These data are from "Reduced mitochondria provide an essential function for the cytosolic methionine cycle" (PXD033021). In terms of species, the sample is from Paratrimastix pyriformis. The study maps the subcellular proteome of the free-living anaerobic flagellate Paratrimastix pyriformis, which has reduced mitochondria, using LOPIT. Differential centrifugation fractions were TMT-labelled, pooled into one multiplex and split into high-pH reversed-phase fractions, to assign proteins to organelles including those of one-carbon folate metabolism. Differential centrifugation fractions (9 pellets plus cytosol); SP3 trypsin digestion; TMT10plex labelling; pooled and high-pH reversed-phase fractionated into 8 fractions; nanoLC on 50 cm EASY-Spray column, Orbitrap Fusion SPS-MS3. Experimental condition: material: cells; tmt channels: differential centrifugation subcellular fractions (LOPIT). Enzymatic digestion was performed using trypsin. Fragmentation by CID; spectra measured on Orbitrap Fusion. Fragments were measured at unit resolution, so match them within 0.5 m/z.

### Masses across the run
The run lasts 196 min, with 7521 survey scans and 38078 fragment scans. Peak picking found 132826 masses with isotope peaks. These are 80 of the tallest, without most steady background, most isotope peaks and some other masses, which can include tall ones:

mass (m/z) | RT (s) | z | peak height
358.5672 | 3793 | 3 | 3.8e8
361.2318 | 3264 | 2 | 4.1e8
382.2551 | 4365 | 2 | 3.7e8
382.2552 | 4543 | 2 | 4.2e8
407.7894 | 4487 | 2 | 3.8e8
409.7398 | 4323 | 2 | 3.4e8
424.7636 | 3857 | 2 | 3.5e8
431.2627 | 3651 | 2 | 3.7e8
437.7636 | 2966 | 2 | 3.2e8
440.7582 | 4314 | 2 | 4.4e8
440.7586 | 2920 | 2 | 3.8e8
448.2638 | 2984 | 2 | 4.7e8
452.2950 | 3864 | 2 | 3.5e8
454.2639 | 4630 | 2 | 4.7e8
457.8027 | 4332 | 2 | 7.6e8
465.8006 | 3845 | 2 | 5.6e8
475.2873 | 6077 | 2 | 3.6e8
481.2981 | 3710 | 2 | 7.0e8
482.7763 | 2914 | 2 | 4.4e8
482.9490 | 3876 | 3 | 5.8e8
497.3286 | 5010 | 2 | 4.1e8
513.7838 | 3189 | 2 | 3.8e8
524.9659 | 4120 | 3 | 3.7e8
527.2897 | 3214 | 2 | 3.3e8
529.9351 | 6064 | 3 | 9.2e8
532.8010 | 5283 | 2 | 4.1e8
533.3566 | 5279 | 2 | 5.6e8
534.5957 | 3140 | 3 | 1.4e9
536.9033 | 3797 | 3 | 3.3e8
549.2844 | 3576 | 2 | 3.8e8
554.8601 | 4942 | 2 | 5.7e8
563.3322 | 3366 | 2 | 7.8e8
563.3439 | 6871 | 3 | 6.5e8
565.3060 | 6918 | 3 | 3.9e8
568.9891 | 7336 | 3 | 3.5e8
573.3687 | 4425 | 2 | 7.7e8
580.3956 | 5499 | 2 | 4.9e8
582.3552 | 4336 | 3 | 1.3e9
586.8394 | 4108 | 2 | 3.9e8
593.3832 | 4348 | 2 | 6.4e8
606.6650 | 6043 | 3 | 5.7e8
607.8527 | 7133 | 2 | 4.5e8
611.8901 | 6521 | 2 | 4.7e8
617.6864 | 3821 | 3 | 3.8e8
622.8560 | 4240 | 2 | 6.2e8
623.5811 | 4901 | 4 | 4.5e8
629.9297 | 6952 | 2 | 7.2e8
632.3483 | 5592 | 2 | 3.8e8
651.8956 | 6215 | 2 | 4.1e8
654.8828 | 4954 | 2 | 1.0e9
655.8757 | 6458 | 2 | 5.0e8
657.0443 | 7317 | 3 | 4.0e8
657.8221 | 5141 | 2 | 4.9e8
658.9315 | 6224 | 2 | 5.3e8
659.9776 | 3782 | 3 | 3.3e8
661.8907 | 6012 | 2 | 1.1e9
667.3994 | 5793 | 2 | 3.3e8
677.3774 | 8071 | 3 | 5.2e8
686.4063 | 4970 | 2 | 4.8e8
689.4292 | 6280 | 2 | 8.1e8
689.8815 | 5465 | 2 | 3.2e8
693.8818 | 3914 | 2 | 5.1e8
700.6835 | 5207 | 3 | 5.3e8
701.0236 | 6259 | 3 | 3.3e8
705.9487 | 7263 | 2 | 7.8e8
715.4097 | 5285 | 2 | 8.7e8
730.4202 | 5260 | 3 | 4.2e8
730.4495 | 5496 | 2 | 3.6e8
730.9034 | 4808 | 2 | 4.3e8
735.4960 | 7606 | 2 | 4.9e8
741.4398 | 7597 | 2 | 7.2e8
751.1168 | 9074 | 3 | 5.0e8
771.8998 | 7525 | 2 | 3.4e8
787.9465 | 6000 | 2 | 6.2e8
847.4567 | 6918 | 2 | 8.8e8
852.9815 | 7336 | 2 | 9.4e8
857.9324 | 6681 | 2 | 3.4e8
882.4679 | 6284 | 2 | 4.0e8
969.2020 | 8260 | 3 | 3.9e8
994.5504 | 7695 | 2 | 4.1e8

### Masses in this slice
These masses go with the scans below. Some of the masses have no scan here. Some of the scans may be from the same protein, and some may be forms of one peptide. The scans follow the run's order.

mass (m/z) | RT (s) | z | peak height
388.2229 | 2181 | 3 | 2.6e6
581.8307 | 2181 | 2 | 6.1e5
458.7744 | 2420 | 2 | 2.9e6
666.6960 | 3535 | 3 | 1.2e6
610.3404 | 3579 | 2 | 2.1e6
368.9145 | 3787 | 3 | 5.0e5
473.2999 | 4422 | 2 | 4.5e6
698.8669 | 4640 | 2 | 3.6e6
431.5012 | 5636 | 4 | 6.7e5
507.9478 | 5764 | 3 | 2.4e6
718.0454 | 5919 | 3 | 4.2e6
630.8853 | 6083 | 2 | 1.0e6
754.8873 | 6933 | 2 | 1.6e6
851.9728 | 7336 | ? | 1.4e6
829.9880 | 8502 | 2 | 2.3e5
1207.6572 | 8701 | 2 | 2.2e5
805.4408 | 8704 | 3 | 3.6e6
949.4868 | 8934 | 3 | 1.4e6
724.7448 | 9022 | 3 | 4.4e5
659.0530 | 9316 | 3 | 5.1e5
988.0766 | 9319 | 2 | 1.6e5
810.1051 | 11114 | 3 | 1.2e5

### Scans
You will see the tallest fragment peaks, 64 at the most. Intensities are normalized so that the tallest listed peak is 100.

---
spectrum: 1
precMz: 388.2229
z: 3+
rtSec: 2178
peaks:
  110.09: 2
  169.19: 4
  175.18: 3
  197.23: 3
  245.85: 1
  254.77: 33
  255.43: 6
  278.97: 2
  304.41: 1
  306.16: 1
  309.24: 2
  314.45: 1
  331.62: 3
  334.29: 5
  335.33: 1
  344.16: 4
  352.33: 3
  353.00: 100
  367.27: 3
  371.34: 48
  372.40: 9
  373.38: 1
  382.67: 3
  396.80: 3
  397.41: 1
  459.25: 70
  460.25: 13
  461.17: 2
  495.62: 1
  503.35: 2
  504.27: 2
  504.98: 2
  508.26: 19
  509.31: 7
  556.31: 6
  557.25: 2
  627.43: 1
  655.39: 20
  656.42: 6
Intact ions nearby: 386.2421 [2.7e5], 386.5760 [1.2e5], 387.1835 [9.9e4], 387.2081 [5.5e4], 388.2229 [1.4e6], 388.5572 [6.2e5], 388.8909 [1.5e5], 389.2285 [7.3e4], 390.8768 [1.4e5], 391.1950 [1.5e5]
Labelled peaks: {"y_1 +R": 175.18, "y_3 +PV": 371.34, "y_4 +H": 508.26, "y_4 2+": 254.77, "y_6 2+ +PV": 353.00, "b_1 +[TMT6plex]-N": 344.16, "b_2 +D": 459.25, "b_3 +P": 556.31, "b_4 +V": 655.39, "b_5 2+ +H": 396.80, "y_3 iso1": 372.40, "b_2 iso1": 460.25, "y_4 iso1": 509.31, "b_3 iso1": 557.25, "b_4 iso1": 656.42}
Proposed peptide: [TMT6plex]-NDPVHPVR
Chance of being right: 99%
Source protein: Uncharacterized protein (PAPYR_4138, A0ABQ8UKK4)

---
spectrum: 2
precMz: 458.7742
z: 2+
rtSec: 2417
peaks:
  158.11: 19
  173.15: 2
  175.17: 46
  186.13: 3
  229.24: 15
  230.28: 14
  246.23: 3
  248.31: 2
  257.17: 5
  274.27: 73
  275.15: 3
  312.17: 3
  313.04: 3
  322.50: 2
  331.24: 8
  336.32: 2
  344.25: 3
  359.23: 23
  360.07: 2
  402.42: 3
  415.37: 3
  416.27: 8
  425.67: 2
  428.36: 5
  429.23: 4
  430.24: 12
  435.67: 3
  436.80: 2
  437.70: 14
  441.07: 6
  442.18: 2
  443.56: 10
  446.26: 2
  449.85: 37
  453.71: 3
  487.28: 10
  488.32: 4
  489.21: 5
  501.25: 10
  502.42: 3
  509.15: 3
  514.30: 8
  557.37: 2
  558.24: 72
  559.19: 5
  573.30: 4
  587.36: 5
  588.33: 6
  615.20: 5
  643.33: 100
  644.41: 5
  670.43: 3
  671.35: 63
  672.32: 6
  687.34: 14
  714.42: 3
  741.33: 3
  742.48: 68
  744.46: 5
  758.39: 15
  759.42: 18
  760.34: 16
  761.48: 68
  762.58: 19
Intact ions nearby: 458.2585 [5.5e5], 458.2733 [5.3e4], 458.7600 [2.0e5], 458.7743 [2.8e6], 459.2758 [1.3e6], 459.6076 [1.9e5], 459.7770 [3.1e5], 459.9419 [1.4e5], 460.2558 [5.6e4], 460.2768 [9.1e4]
Labelled peaks: {"y_1 +R": 175.17, "y_2 +A": 246.23, "y_3 +L": 359.23, "y_4 +A": 430.24, "y_5 +A": 501.25, "b_2 +[TMT6plex]-GE": 416.27, "b_3 +A": 487.28, "b_4 +A": 558.24, "b_5 +L": 671.35, "b_6 +A": 742.48, "y_1-NH3": 158.11, "a_6": 714.42, "precursor-H2O 2+": 449.85, "y_3 iso1": 360.07, "b_3 iso1": 488.32, "y_5 iso1": 502.42, "b_4 iso1": 559.19, "b_5 iso1": 672.32}
Proposed peptide: [TMT6plex]-GEAALAR
Chance of being right: 35%
Close rivals: [TMT6plex]-EAAGIAR (confidence 30%); [TMT6plex]-EAAAVAR (confidence 5%); other (confidence 30%)
The fragments do not clearly separate these candidates.

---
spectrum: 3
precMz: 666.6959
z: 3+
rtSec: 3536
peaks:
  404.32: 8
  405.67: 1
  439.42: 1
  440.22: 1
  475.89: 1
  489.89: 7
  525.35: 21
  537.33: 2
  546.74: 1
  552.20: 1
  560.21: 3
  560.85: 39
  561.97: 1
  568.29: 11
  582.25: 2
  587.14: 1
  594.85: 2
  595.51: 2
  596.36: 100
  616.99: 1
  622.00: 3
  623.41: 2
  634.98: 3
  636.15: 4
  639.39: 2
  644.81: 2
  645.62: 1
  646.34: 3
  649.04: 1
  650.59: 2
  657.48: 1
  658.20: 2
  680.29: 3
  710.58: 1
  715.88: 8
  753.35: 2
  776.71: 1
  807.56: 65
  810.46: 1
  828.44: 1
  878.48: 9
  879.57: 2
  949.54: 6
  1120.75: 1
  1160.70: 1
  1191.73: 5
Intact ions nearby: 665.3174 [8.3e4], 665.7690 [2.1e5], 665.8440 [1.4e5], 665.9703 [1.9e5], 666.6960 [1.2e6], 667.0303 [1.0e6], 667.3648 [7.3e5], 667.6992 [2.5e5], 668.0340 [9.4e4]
Labelled peaks: {"y_6": 568.29, "y_7 +A": 639.39, "y_9 +PA": 807.56, "y_9 2+": 404.32, "y_10 +A": 878.48, "y_11 +A": 949.54, "y_14 2+ +PAA": 594.85, "b_8 2+": 489.89, "b_9 2+ +A": 525.35, "b_10 2+ +A": 560.85, "b_11 +A": 1191.73, "b_11 2+": 596.36, "b_13 2+ +PA": 680.29, "b_14 2+ +A": 715.88, "y_10 iso1": 879.57}
Proposed peptide: [TMT6plex]-GLHSEGPAAAAPAAPGAAPR
Chance of being right: 99%
Source protein: Uncharacterized protein (PAPYR_4138, A0ABQ8UKK4)

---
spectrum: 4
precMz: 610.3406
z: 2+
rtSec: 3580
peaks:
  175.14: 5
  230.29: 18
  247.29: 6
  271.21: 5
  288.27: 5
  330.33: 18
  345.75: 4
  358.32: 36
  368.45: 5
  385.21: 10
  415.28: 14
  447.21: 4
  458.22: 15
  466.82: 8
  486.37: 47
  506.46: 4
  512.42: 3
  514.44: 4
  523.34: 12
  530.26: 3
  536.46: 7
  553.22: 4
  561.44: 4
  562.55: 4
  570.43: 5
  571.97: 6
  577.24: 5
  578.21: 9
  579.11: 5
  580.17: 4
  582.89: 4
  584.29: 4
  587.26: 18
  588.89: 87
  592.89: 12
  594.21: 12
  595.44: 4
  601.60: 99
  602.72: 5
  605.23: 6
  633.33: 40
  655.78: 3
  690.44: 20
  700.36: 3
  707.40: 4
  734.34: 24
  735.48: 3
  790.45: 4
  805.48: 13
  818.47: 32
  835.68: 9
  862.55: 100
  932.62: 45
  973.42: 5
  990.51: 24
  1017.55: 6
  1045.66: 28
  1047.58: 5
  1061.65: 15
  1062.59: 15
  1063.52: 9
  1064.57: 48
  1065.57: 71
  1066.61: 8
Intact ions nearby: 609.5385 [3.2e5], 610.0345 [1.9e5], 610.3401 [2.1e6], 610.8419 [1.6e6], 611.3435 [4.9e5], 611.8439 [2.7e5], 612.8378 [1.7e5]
Labelled peaks: {"y_1 +R": 175.14, "y_2 +L": 288.27, "y_4 +QN": 530.26, "y_5 +G": 587.26, "y_6 +F": 734.34, "y_7 +A": 805.48, "y_8 +G": 862.55, "b_1 +[TMT6plex]-Q": 358.32, "b_2 +G": 415.28, "b_3 +A": 486.37, "b_4 +F": 633.33, "b_5 +G": 690.44, "b_6 +Q": 818.47, "b_7 +N": 932.62, "b_8 +L": 1045.66, "y_2-NH3": 271.21, "y_3-NH3": 385.21, "y_5-NH3": 570.43, "a_1": 330.33, "a_3": 458.22, "a_6": 790.45, "precursor-H2O 2+": 601.60, "y_6 iso1": 735.48}
Proposed peptide: [TMT6plex]-QGAFGQNLR
Chance of being right: 99%
Source protein: Sde2 N-terminal ubiquitin domain-containing protein (PAPYR_97, A0ABQ8UZV0)

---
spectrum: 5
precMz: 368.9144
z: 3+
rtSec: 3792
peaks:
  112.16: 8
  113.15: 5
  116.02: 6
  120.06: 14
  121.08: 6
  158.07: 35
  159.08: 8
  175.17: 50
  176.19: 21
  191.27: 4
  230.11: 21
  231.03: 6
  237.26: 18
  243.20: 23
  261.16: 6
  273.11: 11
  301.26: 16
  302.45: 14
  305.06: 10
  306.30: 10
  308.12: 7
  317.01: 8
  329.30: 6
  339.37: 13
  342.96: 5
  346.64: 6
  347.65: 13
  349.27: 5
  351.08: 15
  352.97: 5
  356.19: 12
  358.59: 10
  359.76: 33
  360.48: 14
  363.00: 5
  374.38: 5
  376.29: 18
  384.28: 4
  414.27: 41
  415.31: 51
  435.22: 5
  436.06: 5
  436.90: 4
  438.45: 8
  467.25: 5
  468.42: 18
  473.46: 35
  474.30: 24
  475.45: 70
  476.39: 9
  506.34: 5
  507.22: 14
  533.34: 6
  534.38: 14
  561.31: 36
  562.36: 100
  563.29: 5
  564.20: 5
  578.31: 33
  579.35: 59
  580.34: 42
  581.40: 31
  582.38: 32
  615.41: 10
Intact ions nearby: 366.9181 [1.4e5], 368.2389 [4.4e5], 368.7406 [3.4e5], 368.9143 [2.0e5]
Labelled peaks: -
Proposed peptide: unknown

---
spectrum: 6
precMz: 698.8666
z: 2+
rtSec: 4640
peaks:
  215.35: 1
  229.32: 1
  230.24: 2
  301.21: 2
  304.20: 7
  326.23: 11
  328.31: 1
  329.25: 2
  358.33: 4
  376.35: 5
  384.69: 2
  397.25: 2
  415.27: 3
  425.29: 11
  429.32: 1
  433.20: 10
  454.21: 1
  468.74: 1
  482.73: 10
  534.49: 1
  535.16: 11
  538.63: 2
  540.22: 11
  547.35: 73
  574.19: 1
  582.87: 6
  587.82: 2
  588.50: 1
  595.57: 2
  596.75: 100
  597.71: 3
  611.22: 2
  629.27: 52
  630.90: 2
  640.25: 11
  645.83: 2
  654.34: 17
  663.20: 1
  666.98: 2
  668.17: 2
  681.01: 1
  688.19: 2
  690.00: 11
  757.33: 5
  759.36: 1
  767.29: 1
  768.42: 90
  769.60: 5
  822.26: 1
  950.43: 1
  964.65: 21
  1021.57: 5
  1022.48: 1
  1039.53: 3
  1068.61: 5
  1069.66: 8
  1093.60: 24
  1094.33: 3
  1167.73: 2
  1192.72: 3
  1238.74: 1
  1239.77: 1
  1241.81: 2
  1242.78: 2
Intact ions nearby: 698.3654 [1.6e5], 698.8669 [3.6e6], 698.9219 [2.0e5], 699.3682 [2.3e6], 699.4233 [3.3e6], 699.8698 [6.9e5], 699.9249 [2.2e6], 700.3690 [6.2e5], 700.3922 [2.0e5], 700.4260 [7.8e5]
Labelled peaks: {"y_3 +VDA": 304.20, "y_4 +E": 433.20, "y_6 +PV": 629.27, "y_7 +Q": 757.33, "y_10 +GPQ": 1039.53, "b_1 +[TMT6plex]-Q": 358.33, "b_2 +G": 415.27, "b_4 +PQ": 640.25, "b_5 +Q": 768.42, "b_7 +PV": 964.65, "b_8 +E": 1093.60, "b_9 +V": 1192.72, "y_6-H2O": 611.22, "y_10-H2O": 1021.57, "b_2-H2O": 397.25, "precursor-H2O 2+": 690.00, "b_5 iso1": 769.60}
Proposed peptide: [TMT6plex]-QGPQQPVEVDA
Chance of being right: 99%
Source protein: Sde2 N-terminal ubiquitin domain-containing protein (PAPYR_97, A0ABQ8UZV0)

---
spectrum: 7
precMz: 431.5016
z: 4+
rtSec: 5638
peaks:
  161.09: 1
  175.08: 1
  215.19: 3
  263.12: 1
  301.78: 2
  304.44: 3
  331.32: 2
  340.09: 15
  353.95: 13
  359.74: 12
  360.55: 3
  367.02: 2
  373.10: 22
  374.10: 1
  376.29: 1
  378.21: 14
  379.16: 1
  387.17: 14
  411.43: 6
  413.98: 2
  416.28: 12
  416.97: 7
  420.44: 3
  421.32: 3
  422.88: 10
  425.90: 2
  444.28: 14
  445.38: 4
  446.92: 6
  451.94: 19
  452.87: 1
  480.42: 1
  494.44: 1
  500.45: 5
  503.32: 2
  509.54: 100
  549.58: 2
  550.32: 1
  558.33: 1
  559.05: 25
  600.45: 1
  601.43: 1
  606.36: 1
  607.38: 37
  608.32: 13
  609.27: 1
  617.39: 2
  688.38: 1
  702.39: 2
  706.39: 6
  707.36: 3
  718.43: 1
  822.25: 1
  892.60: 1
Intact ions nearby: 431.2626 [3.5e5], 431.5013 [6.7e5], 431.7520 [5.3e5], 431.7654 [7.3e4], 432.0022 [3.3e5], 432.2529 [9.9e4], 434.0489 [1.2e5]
Labelled peaks: {"y_6 2+": 359.74, "y_8 2+ +AL": 451.94, "y_8 3+": 301.78, "y_9 2+ +D": 509.54, "y_9 3+": 340.09, "y_10 2+ +V": 559.05, "y_10 3+": 373.10, "b_2 +[TMT6plex]-TL": 444.28, "b_3 +Y": 607.38, "b_4 2+ +V": 353.95, "b_6 2+ +DA": 446.92, "y_9-H2O 2+": 500.45, "y_7 2+ or a_2": 416.28, "b_2 iso1": 445.38, "b_3 iso1": 608.32}
Proposed peptide: [TMT6plex]-TLYVDALGHVIHR
Chance of being right: 99%
Source protein: Uncharacterized protein (PAPYR_4138, A0ABQ8UKK4)

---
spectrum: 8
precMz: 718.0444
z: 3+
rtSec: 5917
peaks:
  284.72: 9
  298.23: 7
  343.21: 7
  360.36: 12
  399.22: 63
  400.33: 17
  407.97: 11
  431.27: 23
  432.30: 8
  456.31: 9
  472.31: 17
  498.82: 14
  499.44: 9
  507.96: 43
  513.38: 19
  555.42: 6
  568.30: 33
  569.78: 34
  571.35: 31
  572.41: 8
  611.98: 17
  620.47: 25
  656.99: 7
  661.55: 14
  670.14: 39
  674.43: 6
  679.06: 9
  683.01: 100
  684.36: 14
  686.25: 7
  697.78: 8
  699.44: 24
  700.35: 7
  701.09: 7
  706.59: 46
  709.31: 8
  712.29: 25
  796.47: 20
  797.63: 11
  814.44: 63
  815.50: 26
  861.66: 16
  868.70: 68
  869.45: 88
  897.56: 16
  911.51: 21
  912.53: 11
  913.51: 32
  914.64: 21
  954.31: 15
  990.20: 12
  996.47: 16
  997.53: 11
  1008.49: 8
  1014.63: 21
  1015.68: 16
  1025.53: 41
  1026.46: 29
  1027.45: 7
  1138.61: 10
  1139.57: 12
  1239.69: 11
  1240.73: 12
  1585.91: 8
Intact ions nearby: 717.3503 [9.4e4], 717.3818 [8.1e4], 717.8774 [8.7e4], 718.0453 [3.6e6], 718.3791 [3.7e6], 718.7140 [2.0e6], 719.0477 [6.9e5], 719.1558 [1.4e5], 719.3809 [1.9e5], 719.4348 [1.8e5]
Labelled peaks: {"y_3 +NAR": 360.36, "y_4 +A": 431.27, "y_5 +H": 568.30, "y_5 2+": 284.72, "y_8 +DLD": 911.51, "y_8 2+": 456.31, "y_9 +N": 1025.53, "y_9 2+": 513.38, "y_10 +L": 1138.61, "y_10 2+": 569.78, "y_11 +T": 1239.69, "y_11 2+": 620.47, "y_12 2+ +V": 670.14, "b_2 +[TMT6plex]-EI": 472.31, "b_3 +V": 571.35, "b_4 +Q": 699.44, "b_5 +D": 814.44, "b_6 +V": 913.51, "b_7 +T": 1014.63, "b_7 2+": 507.96, "b_10 2+ +LND": 679.06, "b_13 2+ +LDH": 861.66, "b_15 2+ +AN": 954.31, "y_3-NH3": 343.21, "y_9-NH3": 1008.49, "b_7-H2O": 996.47, "b_8-H2O 2+": 555.42, "b_5 2+ or y_11-H2O 3+": 407.97, "y_7 or b_5-H2O": 796.47, "precursor-H2O 3+": 712.29, "y_4 iso1": 432.30, "b_3 iso1": 572.41, "b_4 iso1": 700.35, "b_5 iso1": 815.50, "y_8 iso1": 912.53, "b_6 iso1": 914.64, "b_7 iso1": 1015.68, "y_9 iso1": 1026.46}
Proposed peptide: [TMT6plex]-EIVQDVTLNDLDHANAR
Chance of being right: 99%
Source protein: DNA helicase (PAPYR_892, A0ABQ8UX00)

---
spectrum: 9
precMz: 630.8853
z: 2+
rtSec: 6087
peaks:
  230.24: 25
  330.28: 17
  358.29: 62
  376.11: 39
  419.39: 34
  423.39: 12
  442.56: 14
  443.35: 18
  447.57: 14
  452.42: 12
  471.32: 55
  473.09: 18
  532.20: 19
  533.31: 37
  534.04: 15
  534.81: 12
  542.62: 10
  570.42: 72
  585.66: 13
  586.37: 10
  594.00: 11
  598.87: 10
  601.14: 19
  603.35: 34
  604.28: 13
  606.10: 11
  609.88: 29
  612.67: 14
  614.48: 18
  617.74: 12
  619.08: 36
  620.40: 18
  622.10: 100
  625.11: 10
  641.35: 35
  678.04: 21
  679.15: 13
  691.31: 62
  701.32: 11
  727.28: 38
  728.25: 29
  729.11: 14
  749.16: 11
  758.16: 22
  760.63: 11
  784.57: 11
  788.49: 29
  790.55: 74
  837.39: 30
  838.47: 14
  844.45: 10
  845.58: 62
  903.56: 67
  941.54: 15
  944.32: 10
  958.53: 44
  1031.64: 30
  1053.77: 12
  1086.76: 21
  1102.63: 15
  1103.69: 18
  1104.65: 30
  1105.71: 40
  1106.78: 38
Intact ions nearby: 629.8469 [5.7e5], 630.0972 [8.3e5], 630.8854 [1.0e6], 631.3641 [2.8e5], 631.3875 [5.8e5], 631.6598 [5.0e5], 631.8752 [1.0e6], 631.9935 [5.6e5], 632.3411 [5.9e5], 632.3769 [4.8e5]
Labelled peaks: {"y_5": 620.40, "y_6 +A": 691.31, "y_7 +V": 790.55, "y_8 +L": 903.56, "y_8 2+": 452.42, "b_1 +[TMT6plex]-Q": 358.29, "b_2 +L": 471.32, "b_3 +V": 570.42, "b_4 +A": 641.35, "b_5 +F": 788.49, "b_6 +G": 845.58, "b_7 +L": 958.53, "b_8 +Q": 1086.76, "b_7-NH3": 941.54, "a_1": 330.28, "a_2": 443.35, "precursor-H2O 2+": 622.10}
Proposed peptide: [TMT6plex]-QLVAFGLQR
Chance of being right: 99%
Source protein: Uncharacterized protein (PAPYR_4138, A0ABQ8UKK4)

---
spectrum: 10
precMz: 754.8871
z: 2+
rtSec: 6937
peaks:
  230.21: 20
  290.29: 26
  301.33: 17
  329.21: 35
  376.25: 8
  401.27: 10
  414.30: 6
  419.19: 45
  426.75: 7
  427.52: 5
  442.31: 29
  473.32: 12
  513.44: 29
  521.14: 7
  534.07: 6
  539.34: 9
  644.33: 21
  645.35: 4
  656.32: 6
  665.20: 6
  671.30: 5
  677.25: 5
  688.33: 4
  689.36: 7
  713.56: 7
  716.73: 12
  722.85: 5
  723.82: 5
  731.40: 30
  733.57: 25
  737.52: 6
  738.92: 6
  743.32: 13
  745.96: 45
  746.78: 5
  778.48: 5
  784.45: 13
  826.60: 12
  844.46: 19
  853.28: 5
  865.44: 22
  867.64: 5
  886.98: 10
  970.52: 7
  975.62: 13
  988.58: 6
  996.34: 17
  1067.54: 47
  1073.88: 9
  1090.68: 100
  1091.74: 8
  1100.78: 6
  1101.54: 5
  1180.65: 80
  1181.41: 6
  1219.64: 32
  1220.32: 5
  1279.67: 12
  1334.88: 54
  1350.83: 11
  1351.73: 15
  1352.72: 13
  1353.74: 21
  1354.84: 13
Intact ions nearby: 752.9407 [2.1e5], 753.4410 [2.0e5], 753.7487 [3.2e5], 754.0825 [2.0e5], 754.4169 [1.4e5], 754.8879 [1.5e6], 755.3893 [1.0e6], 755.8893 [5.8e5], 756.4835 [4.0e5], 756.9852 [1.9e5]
Labelled peaks: {"y_2 +DR": 290.29, "y_3 +E": 419.19, "y_5 +MD": 665.20, "y_6 +L": 778.48, "y_7 +S": 865.44, "y_8 +M": 996.34, "y_9 +A": 1067.54, "y_10 +I": 1180.65, "b_1 +[TMT6plex]-V": 329.21, "b_2 +I": 442.31, "b_3 +A": 513.44, "b_4 +M": 644.33, "b_5 +S": 731.40, "b_6 +L": 844.46, "b_7 +M": 975.62, "b_8 +D": 1090.68, "b_9 +E": 1219.64, "b_10 +D": 1334.88, "y_3-H2O": 401.27, "b_5-H2O": 713.56, "b_6-H2O": 826.60, "a_1": 301.33, "a_2": 414.30, "precursor-H2O 2+": 745.96, "b_4 iso1": 645.35, "b_8 iso1": 1091.74}
Proposed peptide: [TMT6plex]-VIAMSLMDEDR
Chance of being right: 99%
Source protein: Vacuolar sorting protein 39/Transforming growth factor beta receptor-associated domain-containing protein (PAPYR_924, A0ABQ8UZT7)

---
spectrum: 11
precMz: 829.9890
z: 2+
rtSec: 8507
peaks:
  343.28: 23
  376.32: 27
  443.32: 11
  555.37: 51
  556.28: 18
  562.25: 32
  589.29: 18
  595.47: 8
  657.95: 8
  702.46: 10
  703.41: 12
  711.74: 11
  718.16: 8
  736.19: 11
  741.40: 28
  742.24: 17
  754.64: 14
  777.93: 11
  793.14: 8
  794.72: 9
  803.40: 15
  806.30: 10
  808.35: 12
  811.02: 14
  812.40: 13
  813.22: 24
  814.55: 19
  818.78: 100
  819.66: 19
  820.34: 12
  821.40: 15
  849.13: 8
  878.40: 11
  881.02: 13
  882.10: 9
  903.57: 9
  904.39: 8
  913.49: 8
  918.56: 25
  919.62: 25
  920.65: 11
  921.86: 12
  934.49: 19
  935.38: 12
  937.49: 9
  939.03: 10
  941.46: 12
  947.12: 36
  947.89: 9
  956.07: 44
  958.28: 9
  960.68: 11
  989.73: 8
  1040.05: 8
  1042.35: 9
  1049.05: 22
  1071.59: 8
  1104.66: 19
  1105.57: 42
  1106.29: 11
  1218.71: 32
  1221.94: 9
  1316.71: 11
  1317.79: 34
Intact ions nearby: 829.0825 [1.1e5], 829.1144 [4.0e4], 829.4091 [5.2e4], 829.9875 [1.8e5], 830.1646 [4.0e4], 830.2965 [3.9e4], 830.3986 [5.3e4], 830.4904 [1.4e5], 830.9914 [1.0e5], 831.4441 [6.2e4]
Labelled peaks: {"y_5": 555.37, "y_7 +AD": 741.40, "y_12": 1316.71, "b_3 +[TMT6plex]-LVF": 589.29, "b_4 +L": 702.46, "b_5 +T": 803.40, "b_6 +D": 918.56, "b_7 +A": 989.73, "b_8 +D": 1104.66, "b_1 or y_3": 343.28, "y_5 iso1": 556.28, "y_7 iso1": 742.24}
Proposed peptide: [TMT6plex]-LVFLTDADVIPAR
Chance of being right: 99%
Source protein: Radical SAM protein (PAPYR_2017, A0ABQ8USZ2)

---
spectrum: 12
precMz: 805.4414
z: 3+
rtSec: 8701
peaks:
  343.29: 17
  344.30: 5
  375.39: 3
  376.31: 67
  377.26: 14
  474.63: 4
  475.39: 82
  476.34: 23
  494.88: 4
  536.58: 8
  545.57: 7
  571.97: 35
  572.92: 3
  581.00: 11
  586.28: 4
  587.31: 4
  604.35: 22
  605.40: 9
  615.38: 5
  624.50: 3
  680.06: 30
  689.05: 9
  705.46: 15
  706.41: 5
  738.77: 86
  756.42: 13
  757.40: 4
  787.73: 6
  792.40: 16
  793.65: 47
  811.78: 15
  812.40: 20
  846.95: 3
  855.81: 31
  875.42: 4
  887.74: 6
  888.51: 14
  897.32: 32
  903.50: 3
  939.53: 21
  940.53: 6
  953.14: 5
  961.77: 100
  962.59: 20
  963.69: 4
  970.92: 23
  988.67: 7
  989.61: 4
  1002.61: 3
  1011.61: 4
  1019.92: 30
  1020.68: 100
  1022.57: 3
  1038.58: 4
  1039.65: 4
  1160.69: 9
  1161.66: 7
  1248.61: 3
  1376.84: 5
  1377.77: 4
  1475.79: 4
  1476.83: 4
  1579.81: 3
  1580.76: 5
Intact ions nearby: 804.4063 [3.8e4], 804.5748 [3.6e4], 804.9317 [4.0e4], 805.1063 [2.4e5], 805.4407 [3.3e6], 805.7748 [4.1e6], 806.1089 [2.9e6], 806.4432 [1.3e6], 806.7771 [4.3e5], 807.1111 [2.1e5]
Labelled peaks: {"y_1 +K[TMT6plex]": 376.31, "y_2 +V": 475.39, "y_3 +E": 604.35, "y_4 +T": 705.46, "y_5 +S": 792.40, "y_6 +F": 939.53, "y_7 +V": 1038.58, "b_1 +[TMT6plex]-I": 343.29, "b_5": 875.42, "b_8 +ITA": 1160.69, "b_8 2+": 581.00, "b_9 2+ +S": 624.50, "b_10 +E": 1376.84, "b_10 2+": 689.05, "b_11 +V": 1475.79, "b_11 2+": 738.77, "b_12 2+ +F": 812.40, "b_13 2+ +S": 855.81, "b_15 2+ +TE": 970.92, "b_16 2+ +V": 1019.92, "b_8-H2O 2+": 571.97, "b_9-H2O 2+": 615.38, "b_10-H2O 2+": 680.06, "b_14-H2O 2+": 897.32, "b_15-H2O 2+": 961.77, "y_1 iso1": 377.26, "y_2 iso1": 476.34, "y_3 iso1": 605.40, "y_4 iso1": 706.41, "y_6 iso1": 940.53, "b_8 iso1": 1161.66, "b_10 iso1": 1377.77, "b_11 iso1": 1476.83}
Proposed peptide: [TMT6plex]-IPFC[Carbamidomethyl]QITASEVFSTEVK[TMT6plex]
Chance of being right: 99%
Source protein: DNA helicase (PAPYR_892, A0ABQ8UX00)

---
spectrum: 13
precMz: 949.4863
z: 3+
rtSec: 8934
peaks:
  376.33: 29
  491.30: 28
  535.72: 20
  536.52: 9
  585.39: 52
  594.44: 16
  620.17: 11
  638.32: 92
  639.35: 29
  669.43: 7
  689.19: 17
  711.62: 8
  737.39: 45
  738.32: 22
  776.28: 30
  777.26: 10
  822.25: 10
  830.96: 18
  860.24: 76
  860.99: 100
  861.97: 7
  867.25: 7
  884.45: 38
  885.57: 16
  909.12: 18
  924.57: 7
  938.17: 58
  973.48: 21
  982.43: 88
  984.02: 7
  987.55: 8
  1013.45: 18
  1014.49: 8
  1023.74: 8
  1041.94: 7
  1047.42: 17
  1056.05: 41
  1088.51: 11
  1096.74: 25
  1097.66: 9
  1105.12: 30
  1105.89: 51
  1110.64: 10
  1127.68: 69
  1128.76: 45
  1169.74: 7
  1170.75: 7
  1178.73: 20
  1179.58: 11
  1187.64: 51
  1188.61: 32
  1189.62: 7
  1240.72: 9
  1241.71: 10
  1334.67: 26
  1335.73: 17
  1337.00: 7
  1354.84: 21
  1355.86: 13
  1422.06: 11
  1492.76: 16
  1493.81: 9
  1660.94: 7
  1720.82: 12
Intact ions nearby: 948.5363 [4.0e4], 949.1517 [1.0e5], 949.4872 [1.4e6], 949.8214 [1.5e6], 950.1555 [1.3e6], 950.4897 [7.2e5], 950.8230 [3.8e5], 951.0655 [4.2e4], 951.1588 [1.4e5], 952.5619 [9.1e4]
Labelled peaks: {"y_1 +K[TMT6plex]": 376.33, "y_2 +D": 491.30, "y_3 +F": 638.32, "y_4 +V": 737.39, "y_5 +F": 884.45, "y_6 +E": 1013.45, "y_7 +N": 1127.68, "y_8 +I": 1240.72, "y_9 +N": 1354.84, "b_4": 689.19, "b_5 +S": 776.28, "b_8 +PNT": 1088.51, "b_9 +V": 1187.64, "b_9 2+": 594.44, "b_10 +F": 1334.67, "b_11 2+ +S": 711.62, "b_12 +A": 1492.76, "b_14 2+ +NI": 860.24, "b_16 2+ +NE": 982.43, "b_18 2+ +FV": 1105.12, "b_19 2+ +F": 1178.73, "y_7-NH3": 1110.64, "y_3 iso1": 639.35, "y_4 iso1": 738.32, "b_5 iso1": 777.26, "y_5 iso1": 885.57, "y_6 iso1": 1014.49, "y_7 iso1": 1128.76, "b_9 iso1": 1188.61, "b_10 iso1": 1335.73, "y_9 iso1": 1355.86, "b_12 iso1": 1493.81}
Proposed peptide: [TMT6plex]-VAC[Carbamidomethyl]ESPNTVFSANINEFVFDK[TMT6plex]
Chance of being right: 99%
Source protein: Uncharacterized protein (PAPYR_4138, A0ABQ8UKK4)

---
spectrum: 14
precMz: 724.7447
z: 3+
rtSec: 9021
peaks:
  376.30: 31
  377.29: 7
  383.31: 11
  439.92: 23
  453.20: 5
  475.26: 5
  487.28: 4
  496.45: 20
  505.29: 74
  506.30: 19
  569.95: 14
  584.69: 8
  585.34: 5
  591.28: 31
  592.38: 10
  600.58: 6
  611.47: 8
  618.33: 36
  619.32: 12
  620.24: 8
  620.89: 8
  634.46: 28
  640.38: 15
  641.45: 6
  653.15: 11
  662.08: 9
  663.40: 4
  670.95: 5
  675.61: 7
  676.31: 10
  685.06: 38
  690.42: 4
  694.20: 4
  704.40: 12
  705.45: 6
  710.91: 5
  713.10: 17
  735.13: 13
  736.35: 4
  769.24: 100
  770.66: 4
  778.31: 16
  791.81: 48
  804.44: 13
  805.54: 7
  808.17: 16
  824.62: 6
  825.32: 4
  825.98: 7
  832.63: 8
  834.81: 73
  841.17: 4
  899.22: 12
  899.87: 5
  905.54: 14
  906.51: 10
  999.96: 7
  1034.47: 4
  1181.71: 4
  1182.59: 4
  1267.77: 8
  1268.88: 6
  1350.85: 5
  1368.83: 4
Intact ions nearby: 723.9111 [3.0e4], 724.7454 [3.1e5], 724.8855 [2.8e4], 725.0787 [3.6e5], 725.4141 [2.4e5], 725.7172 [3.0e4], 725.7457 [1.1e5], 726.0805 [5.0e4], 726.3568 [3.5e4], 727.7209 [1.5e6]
Labelled peaks: -
Proposed peptide: unidentified

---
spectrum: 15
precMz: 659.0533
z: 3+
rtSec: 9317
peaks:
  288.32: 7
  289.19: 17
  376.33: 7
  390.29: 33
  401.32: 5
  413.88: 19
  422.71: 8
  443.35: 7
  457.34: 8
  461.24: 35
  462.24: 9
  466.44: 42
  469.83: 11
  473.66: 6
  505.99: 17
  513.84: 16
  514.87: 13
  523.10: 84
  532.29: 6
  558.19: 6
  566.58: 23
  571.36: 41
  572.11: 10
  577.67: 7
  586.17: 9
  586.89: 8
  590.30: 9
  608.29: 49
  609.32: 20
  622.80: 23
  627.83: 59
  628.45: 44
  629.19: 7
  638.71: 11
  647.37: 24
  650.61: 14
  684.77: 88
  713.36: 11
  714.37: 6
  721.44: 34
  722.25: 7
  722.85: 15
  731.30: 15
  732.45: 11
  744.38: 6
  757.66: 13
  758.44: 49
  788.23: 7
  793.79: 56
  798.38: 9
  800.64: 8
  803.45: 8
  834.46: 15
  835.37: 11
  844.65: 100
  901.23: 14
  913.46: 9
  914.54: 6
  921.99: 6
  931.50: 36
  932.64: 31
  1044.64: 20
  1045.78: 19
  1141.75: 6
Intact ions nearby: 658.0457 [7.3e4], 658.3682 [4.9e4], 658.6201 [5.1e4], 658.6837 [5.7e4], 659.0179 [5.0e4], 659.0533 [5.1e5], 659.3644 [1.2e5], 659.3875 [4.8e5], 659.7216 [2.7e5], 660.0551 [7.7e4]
Labelled peaks: {"y_2 +NR": 289.19, "y_3 +T": 390.29, "y_4 +A": 461.24, "y_5 +F": 608.29, "y_6 +I": 721.44, "y_7 +I": 834.46, "y_9 +PI": 1044.64, "y_9 2+": 523.10, "y_10 2+ +S": 566.58, "y_11 2+ +L": 622.80, "b_5": 731.30, "b_7 +LS": 931.50, "b_9 +PI": 1141.75, "b_9 2+": 571.36, "b_10 2+ +I": 627.83, "b_11 2+ +I": 684.77, "b_12 2+ +F": 758.44, "b_13 2+ +A": 793.79, "b_15 2+ +TN": 901.23, "y_4-H2O": 443.35, "y_5-H2O": 590.30, "y_9-H2O 2+": 513.84, "b_5-H2O": 713.36, "b_7-H2O": 913.46, "b_8-H2O 2+": 505.99, "y_4 iso1": 462.24, "y_5 iso1": 609.32, "b_5-H2O iso1": 714.37, "y_6 iso1": 722.25, "b_7-H2O iso1": 914.54}
Proposed peptide: [TMT6plex]-ALESTLSPIIIFATNR
Chance of being right: 99%
Source protein: DNA helicase (PAPYR_892, A0ABQ8UX00)

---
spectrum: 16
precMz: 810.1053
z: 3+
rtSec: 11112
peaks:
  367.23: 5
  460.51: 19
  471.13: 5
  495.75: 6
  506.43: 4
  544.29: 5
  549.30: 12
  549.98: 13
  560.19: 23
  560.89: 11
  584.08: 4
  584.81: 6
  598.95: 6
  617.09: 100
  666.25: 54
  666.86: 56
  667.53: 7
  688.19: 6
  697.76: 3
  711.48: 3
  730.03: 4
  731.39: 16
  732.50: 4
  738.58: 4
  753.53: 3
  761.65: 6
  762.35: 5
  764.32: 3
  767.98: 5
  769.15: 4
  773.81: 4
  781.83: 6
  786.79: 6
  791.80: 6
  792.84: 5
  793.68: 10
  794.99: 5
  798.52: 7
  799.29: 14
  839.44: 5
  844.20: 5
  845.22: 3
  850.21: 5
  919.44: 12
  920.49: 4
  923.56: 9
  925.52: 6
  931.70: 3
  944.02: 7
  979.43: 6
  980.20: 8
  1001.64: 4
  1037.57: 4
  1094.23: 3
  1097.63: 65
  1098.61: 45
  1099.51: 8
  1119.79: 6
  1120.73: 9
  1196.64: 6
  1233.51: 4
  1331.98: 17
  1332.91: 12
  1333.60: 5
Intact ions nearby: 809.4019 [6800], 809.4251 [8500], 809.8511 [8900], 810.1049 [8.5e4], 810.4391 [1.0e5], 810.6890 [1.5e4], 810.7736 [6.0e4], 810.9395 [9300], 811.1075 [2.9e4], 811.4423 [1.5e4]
Labelled peaks: {"y_4": 471.13, "y_6 +FL": 731.39, "y_10": 1097.63, "y_10 2+": 549.30, "y_11 +V": 1196.64, "y_11 2+": 598.95, "b_2 +[TMT6plex]-YI": 506.43, "b_6": 919.44, "b_6 2+": 460.51, "b_8 +AE": 1119.79, "b_9 2+ +L": 617.09, "b_10 +V": 1331.98, "b_10 2+": 666.86, "y_8-H2O": 925.52, "b_6 iso1": 920.49, "y_10 iso1": 1098.61, "b_10 iso1": 1332.91}
Proposed peptide: [TMT6plex]-YIDQGIAELVPGVLFLDEAH
Chance of being right: 90%
Source protein: DNA helicase (PAPYR_892, A0ABQ8UX00)

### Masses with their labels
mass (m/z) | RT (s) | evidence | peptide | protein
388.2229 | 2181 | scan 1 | [TMT6plex]-NDPVHPVR | Uncharacterized protein (A0ABQ8UKK4)
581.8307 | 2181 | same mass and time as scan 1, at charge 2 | [TMT6plex]-NDPVHPVR | Uncharacterized protein (A0ABQ8UKK4)
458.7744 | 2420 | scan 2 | [TMT6plex]-GEAALAR (only a guess) | -
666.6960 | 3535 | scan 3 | [TMT6plex]-GLHSEGPAAAAPAAPGAAPR | Uncharacterized protein (A0ABQ8UKK4)
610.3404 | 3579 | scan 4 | [TMT6plex]-QGAFGQNLR | Sde2 N-terminal ubiquitin domain-containing protein (A0ABQ8UZV0)
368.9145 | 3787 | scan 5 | unlabelled | -
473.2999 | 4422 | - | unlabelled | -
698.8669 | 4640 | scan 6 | [TMT6plex]-QGPQQPVEVDA | Sde2 N-terminal ubiquitin domain-containing protein (A0ABQ8UZV0)
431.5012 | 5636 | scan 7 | [TMT6plex]-TLYVDALGHVIHR | Uncharacterized protein (A0ABQ8UKK4)
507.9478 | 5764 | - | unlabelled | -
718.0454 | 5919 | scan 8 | [TMT6plex]-EIVQDVTLNDLDHANAR | DNA helicase (A0ABQ8UX00)
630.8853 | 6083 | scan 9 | [TMT6plex]-QLVAFGLQR | Uncharacterized protein (A0ABQ8UKK4)
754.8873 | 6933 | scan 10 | [TMT6plex]-VIAMSLMDEDR | Vacuolar sorting protein 39/Transforming growth factor beta receptor-associated domain-containing protein (A0ABQ8UZT7)
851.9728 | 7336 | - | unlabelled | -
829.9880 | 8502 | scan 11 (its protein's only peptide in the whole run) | [TMT6plex]-LVFLTDADVIPAR | Radical SAM protein (A0ABQ8USZ2) (rests on one peptide)
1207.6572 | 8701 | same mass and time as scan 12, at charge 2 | [TMT6plex]-IPFC[Carbamidomethyl]QITASEVFSTEVK[TMT6plex] | DNA helicase (A0ABQ8UX00)
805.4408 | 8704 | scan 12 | [TMT6plex]-IPFC[Carbamidomethyl]QITASEVFSTEVK[TMT6plex] | DNA helicase (A0ABQ8UX00)
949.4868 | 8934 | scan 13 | [TMT6plex]-VAC[Carbamidomethyl]ESPNTVFSANINEFVFDK[TMT6plex] | Uncharacterized protein (A0ABQ8UKK4)
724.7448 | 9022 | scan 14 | unlabelled | -
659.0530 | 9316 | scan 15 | [TMT6plex]-ALESTLSPIIIFATNR | DNA helicase (A0ABQ8UX00)
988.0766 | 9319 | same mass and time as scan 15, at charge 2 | [TMT6plex]-ALESTLSPIIIFATNR | DNA helicase (A0ABQ8UX00)
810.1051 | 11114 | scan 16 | [TMT6plex]-YIDQGIAELVPGVLFLDEAH | DNA helicase (A0ABQ8UX00)

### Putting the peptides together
- Scans 1, 3, 7, 9 and 13: 5 peptides of Uncharacterized protein (PAPYR_4138, A0ABQ8UKK4). These scans cover residues 46-66, 77-89, 223-230, 237-245 and 402-421 of its 1290 residues.
- Scans 4 and 6: 2 peptides of Sde2 N-terminal ubiquitin domain-containing protein (PAPYR_97, A0ABQ8UZV0). These scans cover residues 80-88 and 434-444 of its 444 residues.
- Scans 8, 12, 15 and 16: 4 peptides of DNA helicase (PAPYR_892, A0ABQ8UX00). These scans cover residues 1347-1363, 1488-1504, 1560-1579 and 1592-1607 of its 1728 residues.